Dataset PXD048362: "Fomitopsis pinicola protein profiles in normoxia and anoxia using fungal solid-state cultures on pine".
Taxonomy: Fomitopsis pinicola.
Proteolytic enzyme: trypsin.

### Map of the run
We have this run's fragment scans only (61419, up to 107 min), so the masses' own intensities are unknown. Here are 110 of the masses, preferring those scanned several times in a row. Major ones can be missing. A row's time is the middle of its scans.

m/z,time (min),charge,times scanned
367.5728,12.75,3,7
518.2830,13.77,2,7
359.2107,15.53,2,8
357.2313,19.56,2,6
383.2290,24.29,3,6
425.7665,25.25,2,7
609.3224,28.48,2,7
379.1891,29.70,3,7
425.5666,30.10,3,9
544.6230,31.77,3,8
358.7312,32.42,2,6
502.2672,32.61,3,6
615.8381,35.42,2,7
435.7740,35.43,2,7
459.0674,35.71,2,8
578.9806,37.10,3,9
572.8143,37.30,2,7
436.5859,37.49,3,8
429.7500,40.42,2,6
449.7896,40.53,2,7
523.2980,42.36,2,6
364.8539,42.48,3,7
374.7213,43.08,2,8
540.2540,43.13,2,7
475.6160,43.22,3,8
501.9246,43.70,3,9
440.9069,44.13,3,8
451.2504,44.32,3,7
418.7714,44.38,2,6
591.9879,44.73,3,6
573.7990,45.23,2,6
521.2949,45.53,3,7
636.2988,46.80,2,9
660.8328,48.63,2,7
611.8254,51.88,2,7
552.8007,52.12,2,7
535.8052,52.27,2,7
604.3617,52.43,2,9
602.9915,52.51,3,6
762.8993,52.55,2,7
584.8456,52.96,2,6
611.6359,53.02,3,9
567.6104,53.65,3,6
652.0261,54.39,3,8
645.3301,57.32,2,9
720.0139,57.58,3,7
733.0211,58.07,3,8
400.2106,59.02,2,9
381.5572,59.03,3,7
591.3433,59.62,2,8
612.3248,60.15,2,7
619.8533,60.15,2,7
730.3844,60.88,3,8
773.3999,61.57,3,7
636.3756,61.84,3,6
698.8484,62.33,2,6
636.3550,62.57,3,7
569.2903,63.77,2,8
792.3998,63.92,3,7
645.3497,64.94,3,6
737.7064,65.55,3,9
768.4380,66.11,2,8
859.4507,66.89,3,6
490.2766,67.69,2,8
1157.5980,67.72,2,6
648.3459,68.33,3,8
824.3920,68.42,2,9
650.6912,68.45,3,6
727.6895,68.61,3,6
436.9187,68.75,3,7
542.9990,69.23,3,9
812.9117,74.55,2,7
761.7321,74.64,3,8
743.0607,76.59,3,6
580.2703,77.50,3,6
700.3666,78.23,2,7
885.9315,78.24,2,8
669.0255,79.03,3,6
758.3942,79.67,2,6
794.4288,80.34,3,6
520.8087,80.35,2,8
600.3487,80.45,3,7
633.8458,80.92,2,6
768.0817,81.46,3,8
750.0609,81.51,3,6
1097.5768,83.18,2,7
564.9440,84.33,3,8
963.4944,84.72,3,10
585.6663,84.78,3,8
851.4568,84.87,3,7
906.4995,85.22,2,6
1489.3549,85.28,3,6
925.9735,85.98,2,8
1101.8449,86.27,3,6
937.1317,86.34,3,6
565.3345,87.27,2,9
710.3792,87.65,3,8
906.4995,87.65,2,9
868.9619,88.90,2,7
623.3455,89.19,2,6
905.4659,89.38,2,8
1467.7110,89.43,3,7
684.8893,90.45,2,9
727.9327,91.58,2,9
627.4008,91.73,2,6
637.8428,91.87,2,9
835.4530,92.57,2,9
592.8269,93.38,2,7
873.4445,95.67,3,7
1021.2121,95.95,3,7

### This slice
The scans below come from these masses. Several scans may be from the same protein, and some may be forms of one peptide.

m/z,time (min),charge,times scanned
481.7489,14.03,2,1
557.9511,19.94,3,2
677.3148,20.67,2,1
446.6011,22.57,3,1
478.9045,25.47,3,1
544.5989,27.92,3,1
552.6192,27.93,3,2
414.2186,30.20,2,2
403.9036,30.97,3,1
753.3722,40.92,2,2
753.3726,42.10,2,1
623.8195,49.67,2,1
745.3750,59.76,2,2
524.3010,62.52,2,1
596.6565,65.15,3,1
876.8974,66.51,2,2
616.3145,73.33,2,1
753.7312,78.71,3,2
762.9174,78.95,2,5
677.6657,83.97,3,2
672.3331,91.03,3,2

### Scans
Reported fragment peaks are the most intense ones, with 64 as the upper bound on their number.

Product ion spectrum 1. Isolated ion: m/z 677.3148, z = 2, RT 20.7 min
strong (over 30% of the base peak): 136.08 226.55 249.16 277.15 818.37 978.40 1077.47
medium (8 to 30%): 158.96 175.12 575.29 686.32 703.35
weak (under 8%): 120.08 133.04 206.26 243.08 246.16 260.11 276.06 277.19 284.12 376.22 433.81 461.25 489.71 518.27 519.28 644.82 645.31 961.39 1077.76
Identified fragments: 249.16 is a2, 978.40 is y9, 1077.47 is y10, 277.15 is b2, 136.08 is immonium Y, 818.37 is y8, 703.35 is y7, 575.29 is y6, 175.12 is y1, 686.32 is y7-NH3, 260.11 is int(VC[Carbamidomethyl]), 276.06 is int(C[Carbamidomethyl]D), 518.27 is y5, 461.25 is y4, 489.71 is y9++, 376.22 is b3, 246.16 is y2, 133.04 is immonium C(cam), 961.39 is y9-NH3
Peptide call: YIVC[Carbamidomethyl]DQGGSQAR (99%)

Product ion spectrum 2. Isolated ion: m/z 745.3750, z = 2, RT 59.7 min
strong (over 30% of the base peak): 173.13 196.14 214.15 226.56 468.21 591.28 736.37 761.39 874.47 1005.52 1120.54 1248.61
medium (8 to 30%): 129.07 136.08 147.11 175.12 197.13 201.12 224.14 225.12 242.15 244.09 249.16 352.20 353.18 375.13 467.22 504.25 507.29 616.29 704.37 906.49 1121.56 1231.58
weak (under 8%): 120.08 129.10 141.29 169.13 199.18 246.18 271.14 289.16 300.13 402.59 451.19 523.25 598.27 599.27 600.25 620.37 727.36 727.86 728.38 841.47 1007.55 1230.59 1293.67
Identified fragments: 761.39 is y7, 214.15 is a2, 874.47 is y8, 1248.61 is y11, 468.21 is b4-NH3, 1005.52 is y9, 591.28 is y5, 1120.54 is y10, 173.13 is int(LS-CO), 736.37 is precursor-H2O++, 201.12 is int(LS), 242.15 is b2, 1231.58 is y11-NH3, 244.09 is int(QD), 704.37 is y6, 224.14 is b2-H2O, 175.12 is y1, 504.25 is y4, 353.18 is b3-NH3, 467.22 is b4-H2O, 225.12 is b2-NH3, 375.13 is int(QDM), 352.20 is b3-H2O, 289.16 is y2, 1230.59 is y11-H2O, 598.27 is b5-H2O
Peptide call: QIQDMLGLSSQNR (99%)

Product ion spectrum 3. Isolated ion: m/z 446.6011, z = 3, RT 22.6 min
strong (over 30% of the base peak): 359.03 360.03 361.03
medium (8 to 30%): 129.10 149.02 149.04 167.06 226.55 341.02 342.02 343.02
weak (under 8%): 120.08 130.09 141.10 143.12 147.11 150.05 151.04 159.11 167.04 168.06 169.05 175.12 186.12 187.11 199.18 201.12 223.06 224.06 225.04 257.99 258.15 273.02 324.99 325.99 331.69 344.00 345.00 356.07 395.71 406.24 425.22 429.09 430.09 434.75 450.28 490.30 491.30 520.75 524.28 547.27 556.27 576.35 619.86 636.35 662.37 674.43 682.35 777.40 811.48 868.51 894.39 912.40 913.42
Identified fragments: 129.10 is y1-H2O, 868.51 is y9, 619.86 is y13++, 159.11 is a2, 576.35 is y12++, 147.11 is y1, 187.11 is b2, 491.30 is y10++, 130.09 is y1-NH3, 674.43 is y7, 434.75 is y9++, 406.24 is y8++, 811.48 is y8, 490.30 is y5
Peptide call: VSGLIGHAISAGKK (90%)

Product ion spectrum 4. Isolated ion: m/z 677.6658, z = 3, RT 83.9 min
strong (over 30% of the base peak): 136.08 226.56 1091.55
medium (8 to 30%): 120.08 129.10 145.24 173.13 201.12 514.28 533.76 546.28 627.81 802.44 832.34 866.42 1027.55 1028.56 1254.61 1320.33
Identified fragments: 136.08 is immonium Y, 1091.55 is y8, 546.28 is y8++, 120.08 is immonium F, 1028.56 is y8-CH4SO isotope, 1027.55 is y8-CH4SO, 514.28 is y8-CH4SO++, 201.12 is b2, 627.81 is y9++, 866.42 is y6, 173.13 is a2, 1254.61 is y9, 802.44 is y6-CH4SO
Peptide call: LSDNFSIYPQFM[Oxidation]FHLR (90%)

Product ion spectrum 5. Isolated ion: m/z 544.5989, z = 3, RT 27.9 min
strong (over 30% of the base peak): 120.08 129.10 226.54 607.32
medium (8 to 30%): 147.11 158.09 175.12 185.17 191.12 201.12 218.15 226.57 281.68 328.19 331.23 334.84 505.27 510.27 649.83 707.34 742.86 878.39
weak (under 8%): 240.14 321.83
Identified fragments: 120.08 is immonium F, 607.32 is y5, 649.83 is y10++, 742.86 is y12++, 175.12 is y1, 191.12 is a2, 707.34 is y11++, 510.27 is y4, 158.09 is y1-NH3
Peptide call: FADYRKEDPSTFR (99%)

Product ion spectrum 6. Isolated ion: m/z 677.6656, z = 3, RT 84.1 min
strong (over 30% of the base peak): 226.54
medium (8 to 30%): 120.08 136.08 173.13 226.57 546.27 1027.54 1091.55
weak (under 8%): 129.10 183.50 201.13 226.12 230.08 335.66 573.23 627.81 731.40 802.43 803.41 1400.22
The same precursor as scan 4 and at about the same time. Shared peaks include that scan's b2, y8, y8++ and y9++.
Identified fragments: 1091.55 is y8, 136.08 is immonium Y, 1027.54 is y8-CH4SO, 546.27 is y8++, 120.08 is immonium F, 173.13 is a2, 627.81 is y9++, 201.13 is b2, 802.43 is y6-CH4SO
Peptide call: LSDNFSIYPQFM[Oxidation]FHLR (60%); or other (40%)

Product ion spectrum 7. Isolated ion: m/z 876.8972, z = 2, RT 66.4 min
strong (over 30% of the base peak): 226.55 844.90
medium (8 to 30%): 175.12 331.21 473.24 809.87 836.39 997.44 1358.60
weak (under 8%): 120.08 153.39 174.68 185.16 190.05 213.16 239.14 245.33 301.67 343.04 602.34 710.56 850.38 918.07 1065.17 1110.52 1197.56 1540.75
Identified fragments: 844.90 is precursor-CH4SO++, 331.21 is y3, 473.24 is y8++, 175.12 is y1, 190.05 is b1, 602.34 is y5, 120.08 is immonium F, 239.14 is b2-CH4SO
Peptide call: [Acetyl]-M[Oxidation]LNFEDVEDRDGVR (90%)

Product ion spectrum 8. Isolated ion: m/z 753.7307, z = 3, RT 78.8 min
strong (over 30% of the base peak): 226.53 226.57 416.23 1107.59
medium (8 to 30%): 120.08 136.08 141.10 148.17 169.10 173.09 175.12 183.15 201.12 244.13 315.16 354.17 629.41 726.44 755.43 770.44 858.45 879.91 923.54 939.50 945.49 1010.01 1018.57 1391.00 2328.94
Identified fragments: 1107.59 is y11, 416.23 is y4, 136.08 is immonium Y, 120.08 is immonium F, 939.50 is y9, 244.13 is b3, 173.09 is b2, 175.12 is y1, 315.16 is b4
Peptide call: TAAAVYFEVVTPAGQPLQPGSR (90%)

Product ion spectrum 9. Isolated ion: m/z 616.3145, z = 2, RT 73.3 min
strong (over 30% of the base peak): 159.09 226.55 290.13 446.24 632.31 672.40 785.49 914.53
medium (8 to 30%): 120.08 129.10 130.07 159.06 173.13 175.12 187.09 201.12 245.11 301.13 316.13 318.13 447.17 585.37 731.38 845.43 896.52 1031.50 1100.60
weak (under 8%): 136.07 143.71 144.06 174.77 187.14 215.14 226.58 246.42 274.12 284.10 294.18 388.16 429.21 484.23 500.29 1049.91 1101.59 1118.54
Identified fragments: 159.09 is immonium W, 446.24 is y4, 632.31 is y5, 845.43 is y7, 731.38 is y6, 175.12 is y1, 173.13 is a2, 201.12 is b2, 1031.50 is y8, 388.16 is int(SWN), 429.21 is y4-NH3, 1118.54 is y9
Peptide call: LSWNVWPSSR (99%)
Likely interfering peptide: MWEISPTLVR, 2+, precursor 616.33. Ions: 318.13 is b2, 447.17 is b3, 585.37 is y5, 672.40 is y6, 785.49 is y7, 914.53 is y8, 1100.60 is y9

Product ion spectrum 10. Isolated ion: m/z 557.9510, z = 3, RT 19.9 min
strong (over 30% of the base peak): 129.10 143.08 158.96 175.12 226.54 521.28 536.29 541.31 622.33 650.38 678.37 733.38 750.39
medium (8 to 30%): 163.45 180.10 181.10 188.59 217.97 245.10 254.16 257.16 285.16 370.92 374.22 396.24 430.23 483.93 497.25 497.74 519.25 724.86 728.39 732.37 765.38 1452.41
Identified fragments: 678.37 is b7, 750.39 is y7, 175.12 is y1, 650.38 is a7, 521.28 is y5, 143.08 is b2, 622.33 is y6, 536.29 is int(PRPGQ), 765.38 is y14++, 732.37 is y7-H2O, 374.22 is y4, 497.74 is y9++, 396.24 is b4
Peptide call: AAPRPGQPM[Oxidation]QTFGAAR (99%)

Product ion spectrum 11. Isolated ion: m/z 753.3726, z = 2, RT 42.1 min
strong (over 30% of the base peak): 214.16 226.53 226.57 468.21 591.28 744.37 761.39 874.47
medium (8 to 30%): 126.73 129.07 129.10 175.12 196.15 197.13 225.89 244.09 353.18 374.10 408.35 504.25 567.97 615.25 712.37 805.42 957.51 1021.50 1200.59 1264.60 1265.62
Against scan 2, this peptide measures about 16.00 Da heavier. Recurring here: scan 2's y1, y4, y5, y7 and y8. Moved by the same mass: that scan's y9 to 1021.50, y11 to 1264.60.
Identified fragments: 761.39 is y7, 591.28 is y5, 214.16 is a2, 468.21 is b4-NH3, 744.37 is precursor-H2O++, 874.47 is y8, 1200.59 is y11-CH4SO, 1264.60 is y11, 504.25 is y4, 957.51 is y9-CH4SO, 1021.50 is y9, 244.09 is int(QD), 615.25 is b5-NH3, 175.12 is y1, 353.18 is b3-NH3
Peptide call: QIQDM[Oxidation]LGLSSQNR (99%)

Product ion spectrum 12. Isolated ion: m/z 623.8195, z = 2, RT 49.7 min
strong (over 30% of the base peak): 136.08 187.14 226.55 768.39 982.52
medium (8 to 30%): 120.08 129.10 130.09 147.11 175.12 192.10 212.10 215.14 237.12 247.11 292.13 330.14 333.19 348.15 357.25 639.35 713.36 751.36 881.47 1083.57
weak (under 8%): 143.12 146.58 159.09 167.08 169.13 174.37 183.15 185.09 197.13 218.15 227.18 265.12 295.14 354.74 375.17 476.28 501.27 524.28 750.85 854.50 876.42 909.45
Identified fragments: 136.08 is immonium Y, 768.39 is y6, 187.14 is int(TI-CO), 982.52 is y8, 639.35 is y5, 881.47 is y7, 237.12 is a2, 175.12 is y1, 247.11 is b2-H2O, 348.15 is b3-H2O, 215.14 is int(TI), 1083.57 is y9, 751.36 is y6-NH3, 265.12 is b2, 476.28 is y4, 197.13 is int(TI-H2O)
Peptide call: YTTIEYTLSR (99%)

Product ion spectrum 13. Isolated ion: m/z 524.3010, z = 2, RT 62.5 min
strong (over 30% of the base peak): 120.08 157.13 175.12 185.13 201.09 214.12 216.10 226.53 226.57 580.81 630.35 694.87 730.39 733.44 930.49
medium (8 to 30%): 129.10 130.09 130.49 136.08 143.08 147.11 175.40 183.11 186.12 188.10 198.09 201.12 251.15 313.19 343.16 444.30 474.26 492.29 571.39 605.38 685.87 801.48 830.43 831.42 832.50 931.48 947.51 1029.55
Identified fragments: 175.12 is y1, 733.44 is y6, 120.08 is immonium F, 216.10 is b2, 605.38 is y5, 198.09 is b2-H2O, 188.10 is a2, 492.29 is y4
Peptide call: NTVQLFGLR (99%)

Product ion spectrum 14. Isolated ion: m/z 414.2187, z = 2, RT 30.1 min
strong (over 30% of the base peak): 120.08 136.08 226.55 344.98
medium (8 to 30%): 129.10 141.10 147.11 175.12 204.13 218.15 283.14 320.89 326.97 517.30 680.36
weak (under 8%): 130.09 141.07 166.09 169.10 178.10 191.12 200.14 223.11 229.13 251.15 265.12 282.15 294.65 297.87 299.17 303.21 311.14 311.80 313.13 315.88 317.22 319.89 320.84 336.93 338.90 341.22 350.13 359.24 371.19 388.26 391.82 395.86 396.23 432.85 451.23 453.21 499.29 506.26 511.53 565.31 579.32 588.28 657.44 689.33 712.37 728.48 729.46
Identified fragments: 120.08 is immonium F, 136.08 is immonium Y, 283.14 is a2, 129.10 is y1-H2O, 517.30 is y5, 680.36 is y6, 218.15 is y2, 147.11 is y1, 499.29 is y5-H2O, 130.09 is y1-NH3, 388.26 is y4, 350.13 is int(YEG), 200.14 is y2-H2O, 371.19 is int(EGLA), 311.14 is b2
Peptide call: FYEGLAK (98%)

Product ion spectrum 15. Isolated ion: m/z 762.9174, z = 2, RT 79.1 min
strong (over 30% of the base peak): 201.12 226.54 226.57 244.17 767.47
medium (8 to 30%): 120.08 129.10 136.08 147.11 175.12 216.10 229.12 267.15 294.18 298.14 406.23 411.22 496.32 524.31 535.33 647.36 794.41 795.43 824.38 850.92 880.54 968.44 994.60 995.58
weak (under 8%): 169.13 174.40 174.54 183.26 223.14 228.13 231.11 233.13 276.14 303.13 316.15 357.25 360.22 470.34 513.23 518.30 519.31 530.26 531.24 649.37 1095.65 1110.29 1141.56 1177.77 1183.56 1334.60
Identified fragments: 201.12 is a2, 767.47 is y7, 244.17 is y2, 298.14 is b3-H2O, 411.22 is int(LPAE), 524.31 is int(PAELL), 229.12 is b2, 129.10 is y1-H2O, 994.60 is y9, 147.11 is y1, 880.54 is y8, 1095.65 is y10, 531.24 is b5, 470.34 is y4, 513.23 is b5-H2O, 357.25 is y3, 316.15 is b3
Peptide call: DISNTNLPAELLPK (99%)

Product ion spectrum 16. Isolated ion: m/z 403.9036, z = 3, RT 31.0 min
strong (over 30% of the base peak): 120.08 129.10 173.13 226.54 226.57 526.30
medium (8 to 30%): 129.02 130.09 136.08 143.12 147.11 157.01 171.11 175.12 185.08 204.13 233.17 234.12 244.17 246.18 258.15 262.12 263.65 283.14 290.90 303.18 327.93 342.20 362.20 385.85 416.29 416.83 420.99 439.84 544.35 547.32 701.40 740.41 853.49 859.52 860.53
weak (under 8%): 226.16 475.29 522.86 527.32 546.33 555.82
Relative to scan 3, the neutral mass is about 128.09 Da lighter. The peaks in common include that scan's y1. Shifted by that mass, divided by the ion's charge: that scan's y5 to 362.20 (y4 here), y7 to 546.33 (y6 here), y8++ to 342.20 (y7++ here), y9 to 740.41 (y8 here), y13++ to 555.82 (y12++ here).
Identified fragments: 129.10 is y1-H2O, 147.11 is y1, 130.09 is y1-NH3, 740.41 is y8, 258.15 is y3-NH3, 853.49 is y9, 362.20 is y4, 204.13 is y2, 342.20 is y7++, 475.29 is y5, 546.33 is y6, 527.32 is b6, 555.82 is y12++
Peptide call: VSGLIGHAISAGK (99%)

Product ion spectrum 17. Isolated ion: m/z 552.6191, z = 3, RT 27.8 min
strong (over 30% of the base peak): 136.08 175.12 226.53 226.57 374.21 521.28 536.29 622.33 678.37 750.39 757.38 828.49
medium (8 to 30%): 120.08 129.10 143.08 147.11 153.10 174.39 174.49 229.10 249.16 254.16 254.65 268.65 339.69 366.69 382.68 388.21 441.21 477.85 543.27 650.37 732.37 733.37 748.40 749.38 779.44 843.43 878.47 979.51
Against scan 10, this peptide measures about 16.00 Da lighter. The peaks in common include that scan's b2, b7, y1, y4, y5, y6 and y7. Shifted by that mass, divided by the ion's charge: that scan's y14++ to 757.38.
Identified fragments: 678.37 is b7, 750.39 is y7, 757.38 is y14++, 622.33 is y6, 521.28 is y5, 536.29 is int(PRPGQ), 175.12 is y1, 374.21 is y4, 143.08 is b2, 650.37 is a7, 733.37 is y7-NH3, 339.69 is b7++, 388.21 is b8++, 254.16 is int(PR), 732.37 is y7-H2O, 229.10 is int(PM), 120.08 is immonium F, 366.69 is y7-H2O++
Peptide call: AAPRPGQPMQTFGAAR (99%)

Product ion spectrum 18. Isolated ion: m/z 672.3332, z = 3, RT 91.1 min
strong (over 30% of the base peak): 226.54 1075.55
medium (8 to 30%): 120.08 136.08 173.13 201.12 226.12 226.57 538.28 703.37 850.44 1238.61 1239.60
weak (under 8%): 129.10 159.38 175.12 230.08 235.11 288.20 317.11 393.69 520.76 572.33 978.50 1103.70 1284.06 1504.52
Against scan 4, this peptide measures about 16.00 Da lighter. Shared peaks include that scan's b2. Moved by the same mass, divided by the ion's charge: that scan's y6 to 850.44, y8 to 1075.55, y8++ to 538.28, y9 to 1238.61.
Identified fragments: 1075.55 is y8, 136.08 is immonium Y, 538.28 is y8++, 850.44 is y6, 173.13 is a2, 120.08 is immonium F, 703.37 is y5, 201.12 is b2, 1238.61 is y9, 226.12 is int(PQ), 572.33 is y4, 978.50 is y7, 230.08 is int(DN), 235.11 is int(FS), 175.12 is y1, 288.20 is y2
Peptide call: LSDNFSIYPQFMFHLR (99%)

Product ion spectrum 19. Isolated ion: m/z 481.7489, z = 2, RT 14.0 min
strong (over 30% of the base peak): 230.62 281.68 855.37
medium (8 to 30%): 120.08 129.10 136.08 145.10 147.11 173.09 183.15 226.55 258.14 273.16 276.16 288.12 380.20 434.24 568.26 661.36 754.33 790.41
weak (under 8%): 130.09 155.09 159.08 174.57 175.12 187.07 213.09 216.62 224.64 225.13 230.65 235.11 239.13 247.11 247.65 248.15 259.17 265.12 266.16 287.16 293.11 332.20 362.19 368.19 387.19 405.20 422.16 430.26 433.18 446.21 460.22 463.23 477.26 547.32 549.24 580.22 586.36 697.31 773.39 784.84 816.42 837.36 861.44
Identified fragments: 145.10 is a2, 790.41 is y7, 661.36 is y6, 173.09 is b2, 434.24 is y4, 387.19 is y7-NH3++, 175.12 is y1, 547.32 is y5, 861.44 is y8, 773.39 is y7-NH3
Peptide call: TAENLATSR (90%)
Likely interfering peptide: HKNPITGEYEEK, 3+, precursor 482.24. Ions: 147.11 is y1, 266.16 is b2, 276.16 is y2, 380.20 is b3, 405.20 is y3, 568.26 is y4, 754.33 is y6, 855.37 is y7

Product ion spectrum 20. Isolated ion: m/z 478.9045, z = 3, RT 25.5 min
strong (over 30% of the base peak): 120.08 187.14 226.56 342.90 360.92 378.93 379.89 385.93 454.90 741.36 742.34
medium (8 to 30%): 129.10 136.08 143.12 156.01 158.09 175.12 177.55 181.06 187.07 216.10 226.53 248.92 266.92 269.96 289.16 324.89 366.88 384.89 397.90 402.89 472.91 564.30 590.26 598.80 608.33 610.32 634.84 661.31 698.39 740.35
Identified fragments: 120.08 is immonium F, 175.12 is y1, 289.16 is y3, 698.39 is b6, 590.26 is y6, 661.31 is y12++, 158.09 is y1-NH3
Peptide call: ILREEGFGEDGGR (80%); or other (20%)

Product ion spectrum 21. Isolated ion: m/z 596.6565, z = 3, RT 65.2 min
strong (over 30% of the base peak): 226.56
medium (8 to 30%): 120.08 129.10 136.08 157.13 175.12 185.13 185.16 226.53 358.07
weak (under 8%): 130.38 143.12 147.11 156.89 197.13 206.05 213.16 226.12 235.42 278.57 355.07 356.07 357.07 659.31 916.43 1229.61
Identified fragments: 185.13 is b2, 157.13 is a2, 175.12 is y1, 120.08 is immonium F, 916.43 is y8, 1229.61 is y11
Peptide call: IAVFKAEIDDSPDVLR (70%); or other (30%)

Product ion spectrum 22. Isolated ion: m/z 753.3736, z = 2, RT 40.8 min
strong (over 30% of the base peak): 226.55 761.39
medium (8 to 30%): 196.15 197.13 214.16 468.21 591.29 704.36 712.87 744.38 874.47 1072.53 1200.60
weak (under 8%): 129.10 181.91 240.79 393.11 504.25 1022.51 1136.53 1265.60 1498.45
Same precursor as scan 11. The peaks in common include that scan's y4, y7 and y8.
Identified fragments: 761.39 is y7, 214.16 is a2, 1072.53 is y10-CH4SO, 468.21 is b4-NH3, 1200.60 is y11-CH4SO, 704.36 is y6, 874.47 is y8, 504.25 is y4, 1136.53 is y10
Peptide call: QIQDM[Oxidation]LGLSSQNR (99%)

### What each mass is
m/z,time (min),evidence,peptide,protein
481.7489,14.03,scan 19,TAENLATSR,Mg-dependent DNase (S8FJ95)
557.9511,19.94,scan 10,AAPRPGQPM[Oxidation]QTFGAAR,Protein transport protein SEC23 (S8DYH1)
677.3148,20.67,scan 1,YIVC[Carbamidomethyl]DQGGSQAR,Protein transport protein SEC23 (S8DYH1)
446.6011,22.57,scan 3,VSGLIGHAISAGKK,Protein transport protein SEC23 (S8DYH1)
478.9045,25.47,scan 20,ILREEGFGEDGGR (uncertain),"Mg-dependent DNase (S8FJ95), if the peptide is right"
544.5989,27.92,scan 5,FADYRKEDPSTFR,Protein transport protein SEC23 (S8DYH1)
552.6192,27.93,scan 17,AAPRPGQPMQTFGAAR,Protein transport protein SEC23 (S8DYH1)
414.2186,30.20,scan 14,FYEGLAK,Protein transport protein SEC23 (S8DYH1)
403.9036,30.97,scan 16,VSGLIGHAISAGK,Protein transport protein SEC23 (S8DYH1)
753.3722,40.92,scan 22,QIQDM[Oxidation]LGLSSQNR,Protein transport protein SEC23 (S8DYH1)
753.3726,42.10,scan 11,QIQDM[Oxidation]LGLSSQNR,Protein transport protein SEC23 (S8DYH1)
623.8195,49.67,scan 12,YTTIEYTLSR,Protein transport protein SEC23 (S8DYH1)
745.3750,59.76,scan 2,QIQDMLGLSSQNR,Protein transport protein SEC23 (S8DYH1)
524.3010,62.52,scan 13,NTVQLFGLR,Mg-dependent DNase (S8FJ95)
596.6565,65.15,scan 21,IAVFKAEIDDSPDVLR (uncertain),"Protein transport protein SEC23 (S8DYH1), if the peptide is right"
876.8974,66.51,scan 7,[Acetyl]-M[Oxidation]LNFEDVEDRDGVR,Protein transport protein SEC23 (S8DYH1)
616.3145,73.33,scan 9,LSWNVWPSSR,Protein transport protein SEC23 (S8DYH1)
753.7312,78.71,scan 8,TAAAVYFEVVTPAGQPLQPGSR,Protein transport protein SEC23 (S8DYH1)
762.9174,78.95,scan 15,DISNTNLPAELLPK,Protein transport protein SEC23 (S8DYH1)
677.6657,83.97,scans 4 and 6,LSDNFSIYPQFM[Oxidation]FHLR,Protein transport protein SEC23 (S8DYH1)
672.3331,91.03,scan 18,LSDNFSIYPQFMFHLR,Protein transport protein SEC23 (S8DYH1)

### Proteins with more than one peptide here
- Scans 1, 2, 3, 4, 5, 7, 8, 9, 10, 11, 12, 14, 15, 16, 17, 18 and 22: 13 peptides of Protein transport protein SEC23 (FOMPIDRAFT_1167779, S8DYH1, Fomitopsis schrenkii). These scans cover residues 1-24, 95-118, 195-223, 325-331, 411-424, 450-471, 550-578 and 698-709 of its 763 residues. Scans 6 and 21 may belong here too.
- Scans 13 and 19: 2 peptides of Mg-dependent DNase (FOMPIDRAFT_1036195, S8FJ95, Fomitopsis schrenkii). These scans cover residues 228-236 and 326-334 of its 338 residues. Scan 20 may belong here too.